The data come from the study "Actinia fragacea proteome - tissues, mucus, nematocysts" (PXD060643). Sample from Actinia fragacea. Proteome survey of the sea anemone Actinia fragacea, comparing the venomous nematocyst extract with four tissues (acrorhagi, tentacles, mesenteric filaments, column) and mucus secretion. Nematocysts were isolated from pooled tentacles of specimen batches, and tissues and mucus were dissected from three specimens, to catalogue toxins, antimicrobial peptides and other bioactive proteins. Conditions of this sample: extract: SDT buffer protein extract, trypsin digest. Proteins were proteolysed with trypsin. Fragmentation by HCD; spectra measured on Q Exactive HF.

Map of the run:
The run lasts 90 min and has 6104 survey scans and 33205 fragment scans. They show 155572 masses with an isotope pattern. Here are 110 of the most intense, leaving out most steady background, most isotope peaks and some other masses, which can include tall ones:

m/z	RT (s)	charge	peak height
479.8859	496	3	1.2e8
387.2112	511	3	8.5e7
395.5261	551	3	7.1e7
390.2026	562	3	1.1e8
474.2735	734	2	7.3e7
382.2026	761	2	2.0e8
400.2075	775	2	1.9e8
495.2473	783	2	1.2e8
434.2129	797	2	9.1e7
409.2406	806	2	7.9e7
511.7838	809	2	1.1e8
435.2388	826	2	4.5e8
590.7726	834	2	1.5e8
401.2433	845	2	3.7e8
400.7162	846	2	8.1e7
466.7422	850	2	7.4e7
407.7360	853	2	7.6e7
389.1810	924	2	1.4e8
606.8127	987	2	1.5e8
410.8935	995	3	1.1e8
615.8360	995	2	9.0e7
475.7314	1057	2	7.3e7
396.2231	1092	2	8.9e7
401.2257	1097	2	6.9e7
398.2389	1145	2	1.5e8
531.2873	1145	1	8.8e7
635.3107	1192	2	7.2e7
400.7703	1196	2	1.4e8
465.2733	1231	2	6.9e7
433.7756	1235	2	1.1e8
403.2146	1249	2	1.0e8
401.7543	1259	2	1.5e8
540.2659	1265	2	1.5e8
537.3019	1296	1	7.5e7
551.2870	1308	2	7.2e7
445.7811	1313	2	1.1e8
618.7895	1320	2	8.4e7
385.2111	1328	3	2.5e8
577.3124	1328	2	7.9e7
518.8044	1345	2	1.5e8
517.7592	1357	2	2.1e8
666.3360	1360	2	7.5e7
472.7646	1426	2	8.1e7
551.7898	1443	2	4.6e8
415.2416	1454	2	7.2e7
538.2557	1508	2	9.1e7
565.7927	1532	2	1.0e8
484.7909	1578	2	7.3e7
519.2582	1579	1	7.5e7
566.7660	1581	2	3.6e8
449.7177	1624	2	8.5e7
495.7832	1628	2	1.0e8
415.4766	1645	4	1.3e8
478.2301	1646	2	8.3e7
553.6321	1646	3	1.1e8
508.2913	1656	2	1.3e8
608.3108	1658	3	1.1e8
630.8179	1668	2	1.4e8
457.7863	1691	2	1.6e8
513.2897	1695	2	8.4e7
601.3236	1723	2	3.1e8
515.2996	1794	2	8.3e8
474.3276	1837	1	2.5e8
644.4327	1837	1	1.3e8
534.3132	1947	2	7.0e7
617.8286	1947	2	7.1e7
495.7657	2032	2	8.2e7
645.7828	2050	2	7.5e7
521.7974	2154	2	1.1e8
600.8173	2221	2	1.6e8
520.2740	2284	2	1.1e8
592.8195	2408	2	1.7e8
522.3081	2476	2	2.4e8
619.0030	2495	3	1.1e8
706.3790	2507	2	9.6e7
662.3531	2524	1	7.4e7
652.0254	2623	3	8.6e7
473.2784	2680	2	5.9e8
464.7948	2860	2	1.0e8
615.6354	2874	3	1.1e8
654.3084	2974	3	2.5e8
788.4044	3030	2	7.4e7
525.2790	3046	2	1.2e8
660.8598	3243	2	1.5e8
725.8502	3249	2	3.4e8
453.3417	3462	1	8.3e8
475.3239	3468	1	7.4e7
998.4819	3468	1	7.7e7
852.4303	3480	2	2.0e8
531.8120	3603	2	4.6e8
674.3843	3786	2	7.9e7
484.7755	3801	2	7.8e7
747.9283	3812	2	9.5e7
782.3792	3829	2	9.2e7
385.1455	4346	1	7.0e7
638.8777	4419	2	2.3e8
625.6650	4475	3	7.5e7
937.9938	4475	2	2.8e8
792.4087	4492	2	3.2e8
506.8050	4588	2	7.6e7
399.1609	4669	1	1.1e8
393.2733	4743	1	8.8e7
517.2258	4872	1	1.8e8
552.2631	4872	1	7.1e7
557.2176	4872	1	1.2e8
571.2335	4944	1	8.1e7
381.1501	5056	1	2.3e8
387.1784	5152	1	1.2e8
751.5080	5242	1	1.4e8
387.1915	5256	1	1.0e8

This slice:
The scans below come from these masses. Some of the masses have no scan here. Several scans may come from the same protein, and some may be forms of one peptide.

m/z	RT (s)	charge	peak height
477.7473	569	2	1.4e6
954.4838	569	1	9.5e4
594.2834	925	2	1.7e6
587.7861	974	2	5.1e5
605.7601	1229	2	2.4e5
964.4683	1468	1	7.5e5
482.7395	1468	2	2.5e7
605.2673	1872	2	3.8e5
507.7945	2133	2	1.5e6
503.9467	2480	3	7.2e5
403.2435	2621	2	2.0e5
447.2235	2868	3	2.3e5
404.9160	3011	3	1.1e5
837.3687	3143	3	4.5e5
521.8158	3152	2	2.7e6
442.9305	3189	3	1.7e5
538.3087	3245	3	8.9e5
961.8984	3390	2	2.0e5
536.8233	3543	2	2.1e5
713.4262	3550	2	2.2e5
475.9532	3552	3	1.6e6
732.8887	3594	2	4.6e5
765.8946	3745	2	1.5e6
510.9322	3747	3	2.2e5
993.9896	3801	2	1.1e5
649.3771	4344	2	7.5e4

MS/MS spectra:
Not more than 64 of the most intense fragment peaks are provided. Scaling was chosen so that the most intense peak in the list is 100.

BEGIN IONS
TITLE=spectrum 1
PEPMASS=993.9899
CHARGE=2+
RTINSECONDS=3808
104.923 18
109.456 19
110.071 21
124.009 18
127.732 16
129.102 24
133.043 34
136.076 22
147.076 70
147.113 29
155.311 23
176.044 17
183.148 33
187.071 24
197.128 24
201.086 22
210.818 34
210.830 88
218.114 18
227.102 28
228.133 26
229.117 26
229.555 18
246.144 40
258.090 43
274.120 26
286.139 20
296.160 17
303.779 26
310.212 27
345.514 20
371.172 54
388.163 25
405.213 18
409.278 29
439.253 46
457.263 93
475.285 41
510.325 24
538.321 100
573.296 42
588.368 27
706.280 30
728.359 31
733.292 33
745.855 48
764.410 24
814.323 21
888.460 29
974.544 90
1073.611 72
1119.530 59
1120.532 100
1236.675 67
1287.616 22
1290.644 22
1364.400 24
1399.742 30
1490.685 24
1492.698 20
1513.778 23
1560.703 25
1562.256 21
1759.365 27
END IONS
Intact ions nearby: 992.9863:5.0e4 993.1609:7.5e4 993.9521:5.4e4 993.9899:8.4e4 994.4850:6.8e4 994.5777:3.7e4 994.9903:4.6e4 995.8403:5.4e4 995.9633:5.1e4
Peak identities:
ion	m/z
y1-18	129.102
C(cam) immonium	133.043
Y immonium	136.076
y1	147.113
b2	201.086
int. VGE	286.139
b3-18	296.160
int. LC[Carbamidomethyl]N	388.163
y4	475.285
y5	588.368
b6-18	733.292
y9	974.544
y10	1073.611
y11	1236.675
y12	1399.742
y13	1513.778
Peptide: EALC[Carbamidomethyl]NYYVGETVLSLQK
Assignment confidence: 99%
Next best: none close
From: Splicing factor 3B subunit 3 (LOC116300585, A0A6P8I9Q4, Actinia tenebrosa)

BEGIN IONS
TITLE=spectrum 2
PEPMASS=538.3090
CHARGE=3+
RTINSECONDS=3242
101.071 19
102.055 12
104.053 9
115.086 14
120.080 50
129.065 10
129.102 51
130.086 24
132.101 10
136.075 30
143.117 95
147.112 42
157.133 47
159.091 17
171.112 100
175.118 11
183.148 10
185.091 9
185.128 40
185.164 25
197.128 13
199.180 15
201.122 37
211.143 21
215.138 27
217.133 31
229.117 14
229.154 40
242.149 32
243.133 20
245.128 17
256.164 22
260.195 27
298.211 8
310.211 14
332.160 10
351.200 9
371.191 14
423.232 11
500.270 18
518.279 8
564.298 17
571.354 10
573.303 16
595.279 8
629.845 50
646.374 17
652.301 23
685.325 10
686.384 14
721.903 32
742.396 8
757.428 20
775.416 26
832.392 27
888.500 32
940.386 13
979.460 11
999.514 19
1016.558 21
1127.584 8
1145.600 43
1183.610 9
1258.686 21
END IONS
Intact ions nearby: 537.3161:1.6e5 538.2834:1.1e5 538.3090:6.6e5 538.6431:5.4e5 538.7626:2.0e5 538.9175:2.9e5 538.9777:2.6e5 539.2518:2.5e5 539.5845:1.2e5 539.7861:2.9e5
Peak identities:
ion	m/z
Q immonium	101.071
E immonium	102.055
y1-18	129.102
y1-17	130.086
a2	143.117
y1	147.112
int. AI-28	157.133
b2	171.112
int. AI	185.128
int. IE-28	215.138
b3	242.149
int. IE	243.133
int. AAI	256.164
y2	260.195
int. AII	298.211
int. IEQ	371.191
y4-18	500.270
y4	518.279
y9-18^2	564.298
y9^2	573.303
y10^2	629.845
y5	646.374
y11^2	686.384
y12^2	721.903
y13^2	757.428
y6	775.416
y7	888.500
y8	1016.558
y9-18	1127.584
y9	1145.600
y10	1258.686
Peptide: VAAIIEQLEKEEIK
Assignment confidence: 99%
Next best: none close
From: Uncharacterized protein LOC116293368 (LOC116293368, A0A6P8HNP7, Actinia tenebrosa)

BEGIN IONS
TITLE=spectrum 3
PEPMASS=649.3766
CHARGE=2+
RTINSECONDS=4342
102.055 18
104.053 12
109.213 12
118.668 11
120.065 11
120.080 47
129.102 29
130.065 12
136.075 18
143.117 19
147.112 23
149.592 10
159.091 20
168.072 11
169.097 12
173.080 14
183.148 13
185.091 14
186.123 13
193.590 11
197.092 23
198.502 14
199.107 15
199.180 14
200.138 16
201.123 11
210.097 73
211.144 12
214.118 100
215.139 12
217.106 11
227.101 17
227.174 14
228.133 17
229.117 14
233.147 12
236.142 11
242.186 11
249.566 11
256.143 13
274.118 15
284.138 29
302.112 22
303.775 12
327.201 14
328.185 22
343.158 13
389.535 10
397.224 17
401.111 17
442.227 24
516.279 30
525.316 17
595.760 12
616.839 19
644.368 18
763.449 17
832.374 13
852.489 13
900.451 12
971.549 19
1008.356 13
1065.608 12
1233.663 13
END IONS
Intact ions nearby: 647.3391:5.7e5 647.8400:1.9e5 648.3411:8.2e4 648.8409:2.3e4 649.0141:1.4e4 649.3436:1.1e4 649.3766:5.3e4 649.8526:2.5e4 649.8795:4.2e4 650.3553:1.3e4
Peak identities:
ion	m/z
y1-18	102.055
y1	120.065
W immonium	159.091
a2	186.123
b2-17	197.092
b2	214.118
y2-18	215.139
y2	233.147
b3	327.201
int. LDV	328.185
int. NLD	343.158
int. PWI	397.224
b4	442.227
y4	516.279
int. LKPW	525.316
y5	644.368
y8	971.549
b9	1065.608
Peptide: VNLDVLKPWIT
Assignment confidence: 99%
Next best: none close
From: Serine/arginine repetitive matrix protein 1 (LOC116302289, A0A6P8IKF5, Actinia tenebrosa)

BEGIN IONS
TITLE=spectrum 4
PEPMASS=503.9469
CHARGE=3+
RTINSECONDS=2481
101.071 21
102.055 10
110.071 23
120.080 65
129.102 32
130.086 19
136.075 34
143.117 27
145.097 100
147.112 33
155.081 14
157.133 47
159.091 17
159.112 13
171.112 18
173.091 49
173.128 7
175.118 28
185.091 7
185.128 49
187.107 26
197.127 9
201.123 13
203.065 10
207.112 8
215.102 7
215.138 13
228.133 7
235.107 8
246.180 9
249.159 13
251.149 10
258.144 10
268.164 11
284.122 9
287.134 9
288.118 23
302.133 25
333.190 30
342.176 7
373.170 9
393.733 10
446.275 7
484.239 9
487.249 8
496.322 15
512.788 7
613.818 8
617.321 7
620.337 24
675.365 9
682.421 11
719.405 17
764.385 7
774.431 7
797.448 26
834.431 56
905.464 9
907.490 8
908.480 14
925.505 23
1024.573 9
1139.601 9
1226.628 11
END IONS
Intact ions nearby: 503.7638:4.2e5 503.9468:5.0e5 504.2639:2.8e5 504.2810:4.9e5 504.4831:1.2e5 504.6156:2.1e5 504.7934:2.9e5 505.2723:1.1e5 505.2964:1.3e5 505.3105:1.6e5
Peak identities:
ion	m/z
Q immonium	101.071
H immonium	110.071
y1-18	129.102
y1-17	130.086
y1	147.112
a2	157.133
b2	185.128
y2	246.180
int. AVS	258.144
int. VSD-18	284.122
int. VSD	302.133
int. AVSD	373.170
y4	496.322
y9^2	512.788
y11^2	613.818
y6	682.421
y7	797.448
y8-18	907.490
y8-17	908.480
y8	925.505
y9	1024.573
y10	1139.601
y11	1226.628
Peptide: IAVSDVQDSVHLVK
Assignment confidence: 99%
Next best: none close
From: Splicing factor 3B subunit 3 (LOC116300585, A0A6P8I9Q4, Actinia tenebrosa)

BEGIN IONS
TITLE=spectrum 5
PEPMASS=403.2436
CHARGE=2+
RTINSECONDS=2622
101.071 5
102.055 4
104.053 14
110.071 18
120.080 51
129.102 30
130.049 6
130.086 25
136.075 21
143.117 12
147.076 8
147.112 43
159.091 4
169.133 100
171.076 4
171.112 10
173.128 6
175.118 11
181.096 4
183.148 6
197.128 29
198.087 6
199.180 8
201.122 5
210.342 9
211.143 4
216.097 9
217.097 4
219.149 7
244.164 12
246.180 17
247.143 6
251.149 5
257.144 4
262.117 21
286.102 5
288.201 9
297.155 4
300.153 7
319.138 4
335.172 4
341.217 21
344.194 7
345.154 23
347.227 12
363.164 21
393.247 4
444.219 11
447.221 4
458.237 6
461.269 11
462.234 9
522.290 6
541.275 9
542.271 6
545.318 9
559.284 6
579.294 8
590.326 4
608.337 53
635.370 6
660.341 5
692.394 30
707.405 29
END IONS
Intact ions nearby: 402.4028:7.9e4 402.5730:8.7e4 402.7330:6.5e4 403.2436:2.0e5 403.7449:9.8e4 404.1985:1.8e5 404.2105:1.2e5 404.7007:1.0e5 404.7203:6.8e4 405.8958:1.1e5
Peak identities:
ion	m/z
E immonium	102.055
F immonium	120.080
y1-18	129.102
y1-17	130.086
a2	143.117
y1	147.112
b2	171.112
y2	246.180
int. GLE	300.153
y3	393.247
int. GLEF	447.221
y4	522.290
y5	635.370
y6	692.394
Peptide: LGLEFVK
Assignment confidence: 50%
Next best: IGLEFVK [50%]
From: Uncharacterized protein LOC116288521 (LOC116288521, A0A6P8HF40, Actinia tenebrosa)

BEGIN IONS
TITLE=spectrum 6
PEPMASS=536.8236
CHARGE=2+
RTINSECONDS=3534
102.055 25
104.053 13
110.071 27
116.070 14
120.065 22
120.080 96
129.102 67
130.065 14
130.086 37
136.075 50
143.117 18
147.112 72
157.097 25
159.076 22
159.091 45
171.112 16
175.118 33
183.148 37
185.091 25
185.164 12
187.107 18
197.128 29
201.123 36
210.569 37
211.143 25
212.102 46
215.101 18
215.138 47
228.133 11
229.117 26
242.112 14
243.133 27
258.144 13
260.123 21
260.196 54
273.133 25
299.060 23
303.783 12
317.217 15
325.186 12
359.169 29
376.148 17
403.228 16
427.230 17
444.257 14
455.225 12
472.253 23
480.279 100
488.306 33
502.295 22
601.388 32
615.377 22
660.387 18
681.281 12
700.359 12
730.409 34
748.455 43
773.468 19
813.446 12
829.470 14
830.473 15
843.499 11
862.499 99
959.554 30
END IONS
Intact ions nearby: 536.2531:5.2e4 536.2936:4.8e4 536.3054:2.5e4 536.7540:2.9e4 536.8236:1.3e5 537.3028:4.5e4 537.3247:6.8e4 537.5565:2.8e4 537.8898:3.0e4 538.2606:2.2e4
Peak identities:
ion	m/z
E immonium	102.055
F immonium	120.080
y1-18	129.102
y1-17	130.086
y1	147.112
a2	183.148
b2	211.143
y2	260.196
b3	325.186
int. PNF	359.169
a4	444.257
b4-17	455.225
b4	472.253
y8^2	480.279
y4	488.306
y5	601.388
int. PNFIVE	700.359
y6	748.455
b7	813.446
y7	862.499
y8	959.554
Peptide: LPNFIVEIK
Assignment confidence: 99%
Next best: none close
From: Splicing factor 3B subunit 3 (LOC116300585, A0A6P8I9Q4, Actinia tenebrosa)

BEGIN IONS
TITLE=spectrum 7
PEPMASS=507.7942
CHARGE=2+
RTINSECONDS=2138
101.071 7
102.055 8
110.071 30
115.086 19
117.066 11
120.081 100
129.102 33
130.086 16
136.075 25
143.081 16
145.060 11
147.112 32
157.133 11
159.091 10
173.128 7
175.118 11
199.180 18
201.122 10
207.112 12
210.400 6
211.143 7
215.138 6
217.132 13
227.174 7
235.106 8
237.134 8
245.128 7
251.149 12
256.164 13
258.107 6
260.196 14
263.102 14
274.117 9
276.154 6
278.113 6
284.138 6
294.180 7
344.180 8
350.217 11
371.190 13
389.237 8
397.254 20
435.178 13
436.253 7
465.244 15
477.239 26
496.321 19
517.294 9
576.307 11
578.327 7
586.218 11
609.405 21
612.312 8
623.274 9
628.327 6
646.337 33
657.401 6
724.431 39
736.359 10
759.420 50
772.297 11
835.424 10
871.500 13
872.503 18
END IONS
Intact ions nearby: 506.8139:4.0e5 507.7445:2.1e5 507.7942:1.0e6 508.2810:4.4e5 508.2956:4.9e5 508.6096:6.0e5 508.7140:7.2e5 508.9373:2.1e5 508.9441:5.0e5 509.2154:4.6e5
Peak identities:
ion	m/z
Q immonium	101.071
E immonium	102.055
a2	115.086
y1-18	129.102
y1-17	130.086
b2	143.081
y1	147.112
b3	256.164
y2	276.154
int. IEQ	371.190
y3	389.237
y4	517.294
y5-18	628.327
y5	646.337
y6	759.420
y7	872.503
Peptide: AAIIEQLEK
Assignment confidence: 99%
Next best: none close
From: Uncharacterized protein LOC116293368 (LOC116293368, A0A6P8HNP7, Actinia tenebrosa)

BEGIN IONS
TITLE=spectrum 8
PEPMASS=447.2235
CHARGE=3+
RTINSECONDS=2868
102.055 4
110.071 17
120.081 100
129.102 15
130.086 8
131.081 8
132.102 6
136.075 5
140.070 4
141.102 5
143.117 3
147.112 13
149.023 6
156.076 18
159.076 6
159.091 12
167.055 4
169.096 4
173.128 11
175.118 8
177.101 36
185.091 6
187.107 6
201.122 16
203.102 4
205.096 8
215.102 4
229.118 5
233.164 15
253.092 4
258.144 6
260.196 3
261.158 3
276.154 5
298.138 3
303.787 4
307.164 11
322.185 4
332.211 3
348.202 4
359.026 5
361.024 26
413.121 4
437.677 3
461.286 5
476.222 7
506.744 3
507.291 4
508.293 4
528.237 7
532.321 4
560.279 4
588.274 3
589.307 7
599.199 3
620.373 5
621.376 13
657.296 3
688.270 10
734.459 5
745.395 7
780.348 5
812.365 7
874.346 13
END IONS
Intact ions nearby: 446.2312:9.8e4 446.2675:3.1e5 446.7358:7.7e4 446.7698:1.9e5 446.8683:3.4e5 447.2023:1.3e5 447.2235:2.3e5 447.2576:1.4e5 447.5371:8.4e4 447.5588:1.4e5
Peak identities:
ion	m/z
H immonium	110.071
F immonium	120.081
y1	156.076
a2	187.107
b2	215.102
y9^2	506.744
y5	588.274
y7	812.365
Peptide: VDLSISHDGFLH
Assignment confidence: 45%
Next best: none close
From: Cilia- and flagella-associated protein 161-like (LOC116299933, A0A6P8IDR7, Actinia tenebrosa), if the peptide is right

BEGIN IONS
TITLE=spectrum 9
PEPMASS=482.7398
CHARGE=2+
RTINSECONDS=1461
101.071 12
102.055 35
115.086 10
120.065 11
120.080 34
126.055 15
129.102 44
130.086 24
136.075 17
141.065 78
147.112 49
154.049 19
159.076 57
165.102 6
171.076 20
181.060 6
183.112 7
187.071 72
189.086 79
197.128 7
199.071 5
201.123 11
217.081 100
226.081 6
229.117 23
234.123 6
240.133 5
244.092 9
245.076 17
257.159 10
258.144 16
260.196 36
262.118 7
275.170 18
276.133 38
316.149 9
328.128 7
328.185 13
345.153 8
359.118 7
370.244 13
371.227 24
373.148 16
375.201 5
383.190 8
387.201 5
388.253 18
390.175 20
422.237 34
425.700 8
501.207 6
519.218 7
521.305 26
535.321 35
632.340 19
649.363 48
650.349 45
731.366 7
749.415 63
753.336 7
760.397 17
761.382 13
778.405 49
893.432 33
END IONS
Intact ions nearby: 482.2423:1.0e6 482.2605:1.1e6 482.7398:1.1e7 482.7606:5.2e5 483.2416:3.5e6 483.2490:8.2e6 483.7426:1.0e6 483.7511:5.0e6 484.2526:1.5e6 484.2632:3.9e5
Peak identities:
ion	m/z
Q immonium	101.071
E immonium	102.055
F immonium	120.080
y1-18	129.102
y1-17	130.086
y1	147.112
a2	159.076
b2	187.071
y2	260.196
int. DEN	359.118
y3-18	370.244
y3-17	371.227
y3	388.253
int. NFQ	390.175
int. ENFQ	519.218
y4	535.321
y5-17	632.340
y5	649.363
y6-18	760.397
y6-17	761.382
y6	778.405
y7	893.432
Peptide: ADENFQLK
Assignment confidence: 99%
Next best: none close
From: Peptidyl-prolyl cis-trans isomerase (LOC116292312, A0A6P8HHY2, Actinia tenebrosa)

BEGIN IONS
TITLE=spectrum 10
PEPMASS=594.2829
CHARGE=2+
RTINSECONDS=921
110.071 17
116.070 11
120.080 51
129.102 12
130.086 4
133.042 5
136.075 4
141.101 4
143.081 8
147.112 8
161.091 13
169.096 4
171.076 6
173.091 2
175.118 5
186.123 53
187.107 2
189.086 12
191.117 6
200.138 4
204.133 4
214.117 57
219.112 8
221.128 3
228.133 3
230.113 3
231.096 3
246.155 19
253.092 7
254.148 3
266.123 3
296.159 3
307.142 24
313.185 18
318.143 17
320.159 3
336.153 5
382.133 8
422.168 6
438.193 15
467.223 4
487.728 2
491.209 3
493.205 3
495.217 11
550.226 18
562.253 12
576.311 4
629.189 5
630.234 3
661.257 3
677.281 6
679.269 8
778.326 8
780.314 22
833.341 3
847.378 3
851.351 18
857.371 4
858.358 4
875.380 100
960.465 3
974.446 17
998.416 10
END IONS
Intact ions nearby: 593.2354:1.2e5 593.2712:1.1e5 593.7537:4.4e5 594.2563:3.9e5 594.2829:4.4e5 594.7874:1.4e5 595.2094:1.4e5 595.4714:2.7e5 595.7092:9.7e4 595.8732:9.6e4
Peak identities:
ion	m/z
y1	175.118
a2	186.123
b2	214.117
y2	246.155
b3-17	296.159
b3	313.185
y8^2	438.193
y9^2	487.728
y5	562.253
int. PTDSND	630.234
y6	677.281
y7	778.326
y8-18	857.371
y8-17	858.358
y8	875.380
y9	974.446
Peptide: NVVPTDSNDAR
Assignment confidence: 99%
Next best: none close
From: Uncharacterized protein LOC116306956 (LOC116306956, A0A6P8J6W2, Actinia tenebrosa)

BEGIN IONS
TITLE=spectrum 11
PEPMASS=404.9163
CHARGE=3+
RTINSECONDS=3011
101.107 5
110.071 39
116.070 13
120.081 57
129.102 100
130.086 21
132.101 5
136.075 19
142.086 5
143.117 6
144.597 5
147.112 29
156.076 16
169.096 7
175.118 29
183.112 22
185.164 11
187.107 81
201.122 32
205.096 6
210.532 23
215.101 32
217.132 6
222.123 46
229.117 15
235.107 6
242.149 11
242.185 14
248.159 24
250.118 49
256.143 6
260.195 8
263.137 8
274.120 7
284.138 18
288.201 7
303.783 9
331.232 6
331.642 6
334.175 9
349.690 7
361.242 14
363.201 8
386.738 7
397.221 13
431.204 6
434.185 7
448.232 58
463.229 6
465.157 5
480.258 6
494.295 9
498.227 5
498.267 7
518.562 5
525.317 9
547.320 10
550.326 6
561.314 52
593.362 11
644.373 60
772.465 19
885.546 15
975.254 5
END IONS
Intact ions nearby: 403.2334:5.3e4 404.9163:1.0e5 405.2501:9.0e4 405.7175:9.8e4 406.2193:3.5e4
Peak identities:
ion	m/z
K immonium	101.107
y2-17^2	116.070
y1-18	129.102
y1-17	130.086
y1	147.112
a2	201.122
b2	229.117
y2	248.159
y3	361.242
y6^2	386.738
int. PWI	397.221
int. PWIT	498.267
int. LKPW	525.317
y4	547.320
y9^2	550.326
y5	644.373
y6	772.465
y7	885.546
Peptide: LDVLKPWITK
Assignment confidence: 99%
Next best: none close
From: Serine/arginine repetitive matrix protein 1 (LOC116302289, A0A6P8IKF5, Actinia tenebrosa)

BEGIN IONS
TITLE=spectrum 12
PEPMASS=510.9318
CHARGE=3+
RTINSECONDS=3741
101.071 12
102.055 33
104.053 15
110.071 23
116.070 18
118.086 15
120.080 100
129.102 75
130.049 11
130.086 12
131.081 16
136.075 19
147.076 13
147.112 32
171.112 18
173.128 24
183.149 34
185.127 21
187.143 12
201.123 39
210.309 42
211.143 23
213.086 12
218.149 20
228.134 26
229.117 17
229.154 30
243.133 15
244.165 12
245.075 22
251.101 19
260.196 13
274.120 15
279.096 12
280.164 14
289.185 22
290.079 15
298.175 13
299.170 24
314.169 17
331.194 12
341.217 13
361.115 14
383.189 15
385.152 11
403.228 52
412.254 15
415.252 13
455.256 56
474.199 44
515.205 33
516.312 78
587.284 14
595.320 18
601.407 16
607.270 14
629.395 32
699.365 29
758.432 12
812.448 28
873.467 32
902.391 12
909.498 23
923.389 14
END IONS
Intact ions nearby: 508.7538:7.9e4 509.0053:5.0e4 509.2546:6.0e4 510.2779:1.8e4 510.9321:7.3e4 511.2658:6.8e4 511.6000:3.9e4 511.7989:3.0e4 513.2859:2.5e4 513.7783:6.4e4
Peak identities:
ion	m/z
E immonium	102.055
y1-18	129.102
y1-17	130.086
y1	147.112
b2	185.127
y2-17	201.123
y2	218.149
y3	289.185
int. INA	299.170
b3	314.169
int. LIN	341.217
int. AEC[Carbamidomethyl]	361.115
y4	403.228
int. LINA	412.254
b4	474.199
y5	516.312
b5	587.284
y6	629.395
y7	758.432
y8	873.467
b8	902.391
Peptide: IAEC[Carbamidomethyl]LADELINAAK
Assignment confidence: 99%
Next best: none close
From: 40S ribosomal protein S5 (LOC116308666, A0A6P8J4M8, Actinia tenebrosa)

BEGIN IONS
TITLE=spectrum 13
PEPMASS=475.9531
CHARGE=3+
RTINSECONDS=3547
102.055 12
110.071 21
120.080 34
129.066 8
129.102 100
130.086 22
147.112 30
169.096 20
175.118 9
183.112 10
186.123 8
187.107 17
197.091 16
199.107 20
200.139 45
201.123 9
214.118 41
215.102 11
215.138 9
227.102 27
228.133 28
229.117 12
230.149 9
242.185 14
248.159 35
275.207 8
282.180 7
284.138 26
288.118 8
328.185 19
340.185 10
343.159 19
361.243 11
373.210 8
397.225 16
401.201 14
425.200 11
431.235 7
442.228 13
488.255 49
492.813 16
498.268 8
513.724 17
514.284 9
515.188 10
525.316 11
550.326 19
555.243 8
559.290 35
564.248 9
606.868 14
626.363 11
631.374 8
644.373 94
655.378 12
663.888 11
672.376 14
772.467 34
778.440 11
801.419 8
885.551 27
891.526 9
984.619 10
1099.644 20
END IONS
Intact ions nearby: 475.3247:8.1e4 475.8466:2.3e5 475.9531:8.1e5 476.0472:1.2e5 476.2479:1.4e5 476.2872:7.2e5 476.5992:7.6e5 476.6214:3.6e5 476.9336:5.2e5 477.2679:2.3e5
Relative to scan 3, the neutral mass is about 128.10 Da heavier. The peaks in common include that scan's b2 and b4. Moved by the same mass: scan 3's y1 to 248.159 (y2 here), y2 to 361.243 (y3 here), y4 to 644.373 (y5 here), y5 to 772.467 (y6 here), y8 to 1099.644 (y9 here).
Peak identities:
ion	m/z
y1-18	129.102
y1-17	130.086
y1	147.112
a2	186.123
b2-17	197.091
b2	214.118
y2-18	230.149
y2	248.159
int. LDV	328.185
int. NLD	343.159
y3	361.243
int. PWI	397.225
b4-17	425.200
b4	442.228
y8^2	492.813
int. PWIT	498.268
int. LKPW	525.316
y9^2	550.326
y10^2	606.868
y5-18	626.363
y5	644.373
y11-17^2	655.378
y11^2	663.888
y6	772.467
y7	885.551
y8	984.619
y9	1099.644
Peptide: VNLDVLKPWITK
Assignment confidence: 99%
Next best: none close
From: Serine/arginine repetitive matrix protein 1 (LOC116302289, A0A6P8IKF5, Actinia tenebrosa)

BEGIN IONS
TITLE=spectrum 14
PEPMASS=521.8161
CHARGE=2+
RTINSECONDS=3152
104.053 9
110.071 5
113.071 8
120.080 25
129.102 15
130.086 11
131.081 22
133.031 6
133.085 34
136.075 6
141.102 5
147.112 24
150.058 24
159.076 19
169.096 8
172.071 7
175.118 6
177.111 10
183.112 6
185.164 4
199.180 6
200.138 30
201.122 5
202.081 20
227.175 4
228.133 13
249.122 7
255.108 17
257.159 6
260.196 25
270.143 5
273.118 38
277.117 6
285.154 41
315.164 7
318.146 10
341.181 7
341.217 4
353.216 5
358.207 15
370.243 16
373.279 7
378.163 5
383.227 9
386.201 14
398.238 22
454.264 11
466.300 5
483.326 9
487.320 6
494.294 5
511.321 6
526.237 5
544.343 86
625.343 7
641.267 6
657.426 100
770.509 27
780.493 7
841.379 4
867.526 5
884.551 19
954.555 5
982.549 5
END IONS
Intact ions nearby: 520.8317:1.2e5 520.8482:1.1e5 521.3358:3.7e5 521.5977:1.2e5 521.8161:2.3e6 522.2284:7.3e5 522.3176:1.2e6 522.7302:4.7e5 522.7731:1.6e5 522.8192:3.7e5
Peak identities:
ion	m/z
y1-18	129.102
y1-17	130.086
a2	131.081
y1	147.112
b2	159.076
int. GN	172.071
int. LL-28	199.180
int. NL-28	200.138
int. SN	202.081
int. LL	227.175
int. NL	228.133
b3-18	255.108
y2	260.196
b3	273.118
int. LGN	285.154
int. SNL	315.164
int. NLL	341.217
a4	358.207
y3	373.279
b4	386.201
int. NLLG	398.238
y4	487.320
y5	544.343
y6	657.426
y7	770.509
y8-17	867.526
y8	884.551
y9-17	954.555
Peptide: ASNLLGNILK
Assignment confidence: 99%
Next best: none close
From: Cilia- and flagella-associated protein 161-like (LOC116299933, A0A6P8IDR7, Actinia tenebrosa)

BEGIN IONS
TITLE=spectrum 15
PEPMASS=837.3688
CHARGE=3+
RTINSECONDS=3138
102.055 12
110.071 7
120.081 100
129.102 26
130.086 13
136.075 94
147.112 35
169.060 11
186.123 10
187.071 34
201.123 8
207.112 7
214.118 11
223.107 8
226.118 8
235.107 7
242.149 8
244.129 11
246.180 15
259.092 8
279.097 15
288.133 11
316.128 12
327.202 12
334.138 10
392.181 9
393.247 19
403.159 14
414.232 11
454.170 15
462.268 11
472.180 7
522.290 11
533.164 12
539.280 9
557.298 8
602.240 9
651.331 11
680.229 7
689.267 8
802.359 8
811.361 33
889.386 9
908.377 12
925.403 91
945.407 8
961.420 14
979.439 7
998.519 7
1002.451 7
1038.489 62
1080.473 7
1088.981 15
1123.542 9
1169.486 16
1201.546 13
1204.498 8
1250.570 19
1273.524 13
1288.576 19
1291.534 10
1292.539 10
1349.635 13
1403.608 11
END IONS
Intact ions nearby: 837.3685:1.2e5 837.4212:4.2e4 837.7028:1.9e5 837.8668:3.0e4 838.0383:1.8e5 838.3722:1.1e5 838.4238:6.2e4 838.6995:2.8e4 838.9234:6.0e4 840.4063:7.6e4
Peak identities:
ion	m/z
E immonium	102.055
F immonium	120.081
y1-18	129.102
y1-17	130.086
Y immonium	136.075
y1	147.112
b2	186.123
int. FS-28	207.112
int. FS	235.107
int. DK	244.129
y2	246.180
int. EE	259.092
y3	393.247
y4	522.290
int. NC[Carbamidomethyl]EE	533.164
y5	651.331
y6	811.361
y7-17	908.377
y7	925.403
y8	1038.489
y9	1201.546
b11-18	1204.498
y10	1288.576
y11	1403.608
Peptide: KGFSSMDKDQ[Ammonia-loss]DSYLNC[Carbamidomethyl]EEFVK
Assignment confidence: 25%
Next best: none close
From: Uncharacterized protein LOC116306956 (LOC116306956, A0A6P8J6W2, Actinia tenebrosa), if the peptide is right

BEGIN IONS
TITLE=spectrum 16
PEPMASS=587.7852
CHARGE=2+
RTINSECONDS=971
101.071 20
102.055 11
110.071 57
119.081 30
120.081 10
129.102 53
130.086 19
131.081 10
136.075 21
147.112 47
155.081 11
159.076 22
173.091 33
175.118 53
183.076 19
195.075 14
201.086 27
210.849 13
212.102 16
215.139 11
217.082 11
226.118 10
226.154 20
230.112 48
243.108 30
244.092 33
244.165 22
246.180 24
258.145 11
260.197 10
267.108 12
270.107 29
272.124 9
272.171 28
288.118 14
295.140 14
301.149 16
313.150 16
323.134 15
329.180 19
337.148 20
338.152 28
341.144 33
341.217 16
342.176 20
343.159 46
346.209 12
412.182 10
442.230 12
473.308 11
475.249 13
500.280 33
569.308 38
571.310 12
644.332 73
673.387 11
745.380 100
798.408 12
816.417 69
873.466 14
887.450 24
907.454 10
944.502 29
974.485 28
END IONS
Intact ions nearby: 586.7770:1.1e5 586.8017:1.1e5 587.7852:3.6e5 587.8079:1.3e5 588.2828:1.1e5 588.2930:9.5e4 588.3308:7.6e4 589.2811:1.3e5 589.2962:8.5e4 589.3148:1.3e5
Peak identities:
ion	m/z
a1	102.055
a2	173.091
y1	175.118
b2-18	183.076
b2	201.086
int. ASA-18	212.102
int. ASA	230.112
b3-18	270.107
b3	288.118
int. ASAA	301.149
b4-18	341.144
int. TGSP	343.159
b5-18	412.182
y4	500.280
y6	644.332
y7	745.380
y8-18	798.408
y8	816.417
y9	887.450
y10	974.485
Peptide: EASAATGSPIDR
Assignment confidence: 99%
Next best: none close
From: Uncharacterized protein LOC116293368 (LOC116293368, A0A6P8HNP7, Actinia tenebrosa)

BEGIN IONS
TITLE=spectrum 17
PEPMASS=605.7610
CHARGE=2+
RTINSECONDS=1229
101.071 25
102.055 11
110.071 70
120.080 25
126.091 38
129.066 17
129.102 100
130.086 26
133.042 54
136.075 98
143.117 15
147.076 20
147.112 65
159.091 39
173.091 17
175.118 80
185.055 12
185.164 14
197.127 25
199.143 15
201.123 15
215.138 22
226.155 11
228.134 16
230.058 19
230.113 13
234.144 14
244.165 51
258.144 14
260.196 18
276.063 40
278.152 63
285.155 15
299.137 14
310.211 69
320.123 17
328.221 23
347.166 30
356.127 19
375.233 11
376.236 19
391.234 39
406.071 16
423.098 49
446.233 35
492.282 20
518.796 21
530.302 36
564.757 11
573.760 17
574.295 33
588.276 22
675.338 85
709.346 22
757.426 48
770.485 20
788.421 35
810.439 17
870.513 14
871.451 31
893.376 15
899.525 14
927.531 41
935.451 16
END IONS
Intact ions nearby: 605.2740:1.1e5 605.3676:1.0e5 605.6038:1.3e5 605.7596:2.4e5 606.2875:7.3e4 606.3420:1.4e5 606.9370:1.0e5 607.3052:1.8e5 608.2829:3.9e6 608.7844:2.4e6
Peak identities:
ion	m/z
Q immonium	101.071
a1	133.042
y1	175.118
b2	276.063
int. QVG	285.155
y3	347.166
b3	423.098
y4	446.233
p-64^2	573.760
y5	574.295
y6	675.338
y7	788.421
y8	935.451
Peptide: C[Carbamidomethyl]DM[Oxidation]LTQVGDR
Assignment confidence: 99%
Next best: none close
From: Myosin regulatory light polypeptide 9-like (LOC116302469, A0A6P8ILE7, Actinia tenebrosa)

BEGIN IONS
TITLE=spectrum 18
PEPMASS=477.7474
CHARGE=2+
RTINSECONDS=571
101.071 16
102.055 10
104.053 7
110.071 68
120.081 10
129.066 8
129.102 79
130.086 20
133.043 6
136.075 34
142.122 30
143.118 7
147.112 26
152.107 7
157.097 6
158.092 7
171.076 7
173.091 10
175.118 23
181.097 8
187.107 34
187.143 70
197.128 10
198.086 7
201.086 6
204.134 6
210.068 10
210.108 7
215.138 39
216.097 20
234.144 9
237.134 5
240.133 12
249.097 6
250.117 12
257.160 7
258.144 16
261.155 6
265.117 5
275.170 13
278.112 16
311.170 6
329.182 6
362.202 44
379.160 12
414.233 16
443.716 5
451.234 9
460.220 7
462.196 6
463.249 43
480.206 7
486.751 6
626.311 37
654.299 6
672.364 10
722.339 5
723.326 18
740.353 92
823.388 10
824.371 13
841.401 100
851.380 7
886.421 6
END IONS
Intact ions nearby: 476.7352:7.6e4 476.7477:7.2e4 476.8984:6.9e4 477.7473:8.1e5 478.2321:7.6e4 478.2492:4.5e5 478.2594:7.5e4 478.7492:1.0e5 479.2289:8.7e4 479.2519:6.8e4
Peak identities:
ion	m/z
Q immonium	101.071
y1-18	129.102
y1-17	130.086
Y immonium	136.075
y1	147.112
a2	187.143
b2-18	197.128
int. TN-18	198.086
b2	215.138
int. TN	216.097
int. NY-28	250.117
y2-18	257.160
y2-17	258.144
int. YT	265.117
y2	275.170
int. NY	278.112
b3-18	311.170
b3	329.182
y3	362.202
int. TNY	379.160
y4	463.249
int. TNYT	480.206
y5	626.311
y6-18	722.339
y6-17	723.326
y6	740.353
y7-18	823.388
y7-17	824.371
y7	841.401
Peptide: ITNYTSQK
Assignment confidence: 99%
Next best: none close
From: Uncharacterized protein LOC116293368 (LOC116293368, A0A6P8HNP7, Actinia tenebrosa)

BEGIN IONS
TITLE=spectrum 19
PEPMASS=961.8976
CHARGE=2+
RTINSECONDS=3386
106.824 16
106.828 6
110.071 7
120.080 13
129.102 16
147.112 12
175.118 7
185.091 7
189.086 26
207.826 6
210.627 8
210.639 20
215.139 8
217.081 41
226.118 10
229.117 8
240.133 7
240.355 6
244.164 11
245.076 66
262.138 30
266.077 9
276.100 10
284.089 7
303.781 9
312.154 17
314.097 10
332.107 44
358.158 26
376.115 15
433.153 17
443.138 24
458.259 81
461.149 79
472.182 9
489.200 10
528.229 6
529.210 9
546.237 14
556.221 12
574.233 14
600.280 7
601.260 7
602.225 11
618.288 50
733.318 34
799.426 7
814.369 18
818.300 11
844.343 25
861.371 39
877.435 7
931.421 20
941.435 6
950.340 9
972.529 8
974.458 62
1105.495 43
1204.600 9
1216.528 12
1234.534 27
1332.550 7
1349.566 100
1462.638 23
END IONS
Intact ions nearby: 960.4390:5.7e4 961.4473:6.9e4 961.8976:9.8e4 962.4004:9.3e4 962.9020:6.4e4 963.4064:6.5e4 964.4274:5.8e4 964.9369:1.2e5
Peak identities:
ion	m/z
y1-18	129.102
y1	147.112
a2	189.086
b2	217.081
int. ID	229.117
int. ED	245.076
y2	262.138
int. PVD	312.154
b3-18	314.097
b3	332.107
int. DEI	358.158
int. DEM	376.115
a4	433.153
b4-18	443.138
y4	458.259
b4	461.149
int. DC[Carbamidomethyl]PV	472.182
int. IDEM	489.200
a5	546.237
b5-18	556.221
b5	574.233
y5-18	600.280
y5-17	601.260
y5	618.288
y6	733.318
b7	818.300
y7-17	844.343
y7	861.371
y8	974.458
y9	1105.495
y10-18	1216.528
y10	1234.534
y11	1349.566
y12	1462.638
Peptide: SEDEIDEMLQDC[Carbamidomethyl]PVDK
Assignment confidence: 99%
Next best: none close
From: Myosin regulatory light polypeptide 9-like (LOC116302469, A0A6P8ILE7, Actinia tenebrosa)

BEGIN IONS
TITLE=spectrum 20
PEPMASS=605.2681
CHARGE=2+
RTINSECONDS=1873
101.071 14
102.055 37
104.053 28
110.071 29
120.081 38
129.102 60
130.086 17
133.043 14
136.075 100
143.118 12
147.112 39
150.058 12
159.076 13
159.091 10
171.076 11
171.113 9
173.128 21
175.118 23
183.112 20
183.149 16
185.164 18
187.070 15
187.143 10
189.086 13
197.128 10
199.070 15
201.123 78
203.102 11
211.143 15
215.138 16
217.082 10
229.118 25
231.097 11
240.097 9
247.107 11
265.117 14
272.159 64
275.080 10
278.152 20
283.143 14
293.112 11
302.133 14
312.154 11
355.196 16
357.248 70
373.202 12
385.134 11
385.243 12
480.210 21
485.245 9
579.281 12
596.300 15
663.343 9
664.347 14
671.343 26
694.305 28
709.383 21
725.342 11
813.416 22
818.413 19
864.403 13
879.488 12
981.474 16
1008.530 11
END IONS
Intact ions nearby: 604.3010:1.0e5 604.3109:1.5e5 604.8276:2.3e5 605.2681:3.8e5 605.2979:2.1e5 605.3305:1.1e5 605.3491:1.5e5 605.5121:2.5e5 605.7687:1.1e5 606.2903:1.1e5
Peak identities:
ion	m/z
a1	102.055
M immonium	104.053
y1-18	129.102
y1-17	130.086
y1	147.112
a2	189.086
b2-18	199.070
b2	217.082
y2	278.152
b4-18	385.134
y4	480.210
y5	579.281
y6	694.305
y8	864.403
Peptide: ESEGLDVSDMK
Assignment confidence: 99%
Next best: none close
From: Uncharacterized protein LOC116293368 (LOC116293368, A0A6P8HNP7, Actinia tenebrosa)

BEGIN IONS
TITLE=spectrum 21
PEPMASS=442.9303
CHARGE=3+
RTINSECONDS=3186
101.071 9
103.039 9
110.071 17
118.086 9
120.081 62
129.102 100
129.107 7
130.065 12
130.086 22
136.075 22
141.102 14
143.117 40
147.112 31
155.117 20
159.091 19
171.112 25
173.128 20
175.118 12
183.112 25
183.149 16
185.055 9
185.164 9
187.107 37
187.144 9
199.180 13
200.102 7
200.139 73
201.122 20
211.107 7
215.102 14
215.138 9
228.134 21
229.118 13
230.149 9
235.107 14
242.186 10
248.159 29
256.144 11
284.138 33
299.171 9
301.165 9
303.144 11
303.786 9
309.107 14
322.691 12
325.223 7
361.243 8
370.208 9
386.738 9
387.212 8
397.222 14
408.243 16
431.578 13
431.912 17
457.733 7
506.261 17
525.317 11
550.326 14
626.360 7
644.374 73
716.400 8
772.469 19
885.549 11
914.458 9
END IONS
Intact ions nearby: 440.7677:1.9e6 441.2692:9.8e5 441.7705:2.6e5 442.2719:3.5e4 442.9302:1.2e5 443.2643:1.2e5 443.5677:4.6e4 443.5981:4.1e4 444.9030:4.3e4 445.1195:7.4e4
Relative to scan 13, this peptide measures about 99.07 Da lighter. Recurring here: scan 13's y1, y2, y3, y5, y6, y7 and y9^2.
Peak identities:
ion	m/z
y1-18	129.102
y1-17	130.086
y1	147.112
W immonium	159.091
a2	200.139
b2-17	211.107
b2	228.134
y2-18	230.149
y2	248.159
y5^2	322.691
y3	361.243
y6^2	386.738
int. PWI	397.222
int. LKPW	525.317
y9^2	550.326
y5-18	626.360
y5	644.374
y6	772.469
y7	885.549
Peptide: NLDVLKPWITK
Assignment confidence: 99%
Next best: none close
From: Serine/arginine repetitive matrix protein 1 (LOC116302289, A0A6P8IKF5, Actinia tenebrosa)

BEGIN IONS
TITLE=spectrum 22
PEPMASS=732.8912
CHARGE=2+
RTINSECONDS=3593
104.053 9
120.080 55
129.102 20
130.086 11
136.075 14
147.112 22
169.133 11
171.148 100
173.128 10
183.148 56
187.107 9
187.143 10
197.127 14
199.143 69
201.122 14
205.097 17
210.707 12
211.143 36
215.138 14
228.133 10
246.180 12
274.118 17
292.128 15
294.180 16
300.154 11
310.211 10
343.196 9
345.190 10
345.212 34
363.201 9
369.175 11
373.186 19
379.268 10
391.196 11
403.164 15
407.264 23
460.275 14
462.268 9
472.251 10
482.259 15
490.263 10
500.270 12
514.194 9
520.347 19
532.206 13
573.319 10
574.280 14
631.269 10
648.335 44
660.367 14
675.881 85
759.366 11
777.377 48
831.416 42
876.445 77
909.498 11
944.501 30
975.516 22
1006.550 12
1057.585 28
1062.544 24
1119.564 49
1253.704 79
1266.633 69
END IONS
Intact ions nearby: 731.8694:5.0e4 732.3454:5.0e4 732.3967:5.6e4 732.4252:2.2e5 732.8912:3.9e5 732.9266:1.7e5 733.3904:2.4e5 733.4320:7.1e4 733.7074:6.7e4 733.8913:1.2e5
Peak identities:
ion	m/z
M immonium	104.053
F immonium	120.080
y1-18	129.102
y1-17	130.086
y1	147.112
a2	171.148
int. SV	187.107
b2	199.143
int. FG	205.097
y2	246.180
int. FGS-18	274.118
int. FGS	292.128
int. GSVV	343.196
int. VFGS	391.196
int. GMDV	403.164
y4	460.275
a5	462.268
b5-18	472.251
b5	490.263
y6	648.335
y7-18	759.366
y7	777.377
y8	876.445
y9	975.516
y10	1062.544
y11	1119.564
y12	1266.633
Peptide: VVFGSVVEGMDVVK
Assignment confidence: 99%
Next best: none close
From: Peptidyl-prolyl cis-trans isomerase (LOC116292312, A0A6P8HHY2, Actinia tenebrosa)

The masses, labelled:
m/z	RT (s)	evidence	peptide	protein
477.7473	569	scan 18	ITNYTSQK	Uncharacterized protein LOC116293368 (A0A6P8HNP7)
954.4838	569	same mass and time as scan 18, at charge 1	ITNYTSQK	Uncharacterized protein LOC116293368 (A0A6P8HNP7)
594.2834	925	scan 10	NVVPTDSNDAR	Uncharacterized protein LOC116306956 (A0A6P8J6W2)
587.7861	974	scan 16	EASAATGSPIDR	Uncharacterized protein LOC116293368 (A0A6P8HNP7)
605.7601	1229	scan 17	C[Carbamidomethyl]DM[Oxidation]LTQVGDR	Myosin regulatory light polypeptide 9-like (A0A6P8ILE7)
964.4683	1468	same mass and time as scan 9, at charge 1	ADENFQLK	Peptidyl-prolyl cis-trans isomerase (A0A6P8HHY2)
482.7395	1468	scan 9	ADENFQLK	Peptidyl-prolyl cis-trans isomerase (A0A6P8HHY2)
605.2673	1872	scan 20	ESEGLDVSDMK	Uncharacterized protein LOC116293368 (A0A6P8HNP7)
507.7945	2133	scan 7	AAIIEQLEK	Uncharacterized protein LOC116293368 (A0A6P8HNP7)
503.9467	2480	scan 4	IAVSDVQDSVHLVK	Splicing factor 3B subunit 3 (A0A6P8I9Q4)
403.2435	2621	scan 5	LGLEFVK (I or L uncertain)	Uncharacterized protein LOC116288521 (A0A6P8HF40)
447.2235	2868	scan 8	VDLSISHDGFLH (only a guess)	Cilia- and flagella-associated protein 161-like (A0A6P8IDR7), if the peptide is right
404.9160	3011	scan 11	LDVLKPWITK	Serine/arginine repetitive matrix protein 1 (A0A6P8IKF5)
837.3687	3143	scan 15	KGFSSMDKDQ[Ammonia-loss]DSYLNC[Carbamidomethyl]EEFVK (only a guess)	Uncharacterized protein LOC116306956 (A0A6P8J6W2), if the peptide is right
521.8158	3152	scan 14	ASNLLGNILK	Cilia- and flagella-associated protein 161-like (A0A6P8IDR7)
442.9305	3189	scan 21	NLDVLKPWITK	Serine/arginine repetitive matrix protein 1 (A0A6P8IKF5)
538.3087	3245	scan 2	VAAIIEQLEKEEIK	Uncharacterized protein LOC116293368 (A0A6P8HNP7)
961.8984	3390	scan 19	SEDEIDEMLQDC[Carbamidomethyl]PVDK	Myosin regulatory light polypeptide 9-like (A0A6P8ILE7)
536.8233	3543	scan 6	LPNFIVEIK	Splicing factor 3B subunit 3 (A0A6P8I9Q4)
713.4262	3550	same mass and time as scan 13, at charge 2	VNLDVLKPWITK	Serine/arginine repetitive matrix protein 1 (A0A6P8IKF5)
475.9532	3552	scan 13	VNLDVLKPWITK	Serine/arginine repetitive matrix protein 1 (A0A6P8IKF5)
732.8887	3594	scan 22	VVFGSVVEGMDVVK	Peptidyl-prolyl cis-trans isomerase (A0A6P8HHY2)
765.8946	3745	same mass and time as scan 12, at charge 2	IAEC[Carbamidomethyl]LADELINAAK	40S ribosomal protein S5 (A0A6P8J4M8)
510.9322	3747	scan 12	IAEC[Carbamidomethyl]LADELINAAK	40S ribosomal protein S5 (A0A6P8J4M8)
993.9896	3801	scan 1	EALC[Carbamidomethyl]NYYVGETVLSLQK	Splicing factor 3B subunit 3 (A0A6P8I9Q4)
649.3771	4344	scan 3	VNLDVLKPWIT	Serine/arginine repetitive matrix protein 1 (A0A6P8IKF5)

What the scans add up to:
- Scans 1, 4 and 6: 3 peptides of Splicing factor 3B subunit 3 (LOC116300585, A0A6P8I9Q4, Actinia tenebrosa). These scans cover residues 986-994, 1000-1013 and 1090-1106 of its 1217 residues.
- Scans 2, 7, 16, 18 and 20: 5 peptides of Uncharacterized protein LOC116293368 (LOC116293368, A0A6P8HNP7, Actinia tenebrosa). These scans cover residues 118-128, 302-313, 317-324 and 396-409 of its 443 residues.
- Scans 3, 11, 13 and 21: 4 peptides of Serine/arginine repetitive matrix protein 1 (LOC116302289, A0A6P8IKF5, Actinia tenebrosa). These scans cover residues 44-55 of its 1340 residues.
- Scans 9 and 22: 2 peptides of Peptidyl-prolyl cis-trans isomerase (LOC116292312, A0A6P8HHY2, Actinia tenebrosa). These scans cover residues 84-91 and 127-140 of its 164 residues.
- Scans 17 and 19: 2 peptides of Myosin regulatory light polypeptide 9-like (LOC116302469, A0A6P8ILE7, Actinia tenebrosa). These scans cover residues 124-133 and 135-150 of its 177 residues.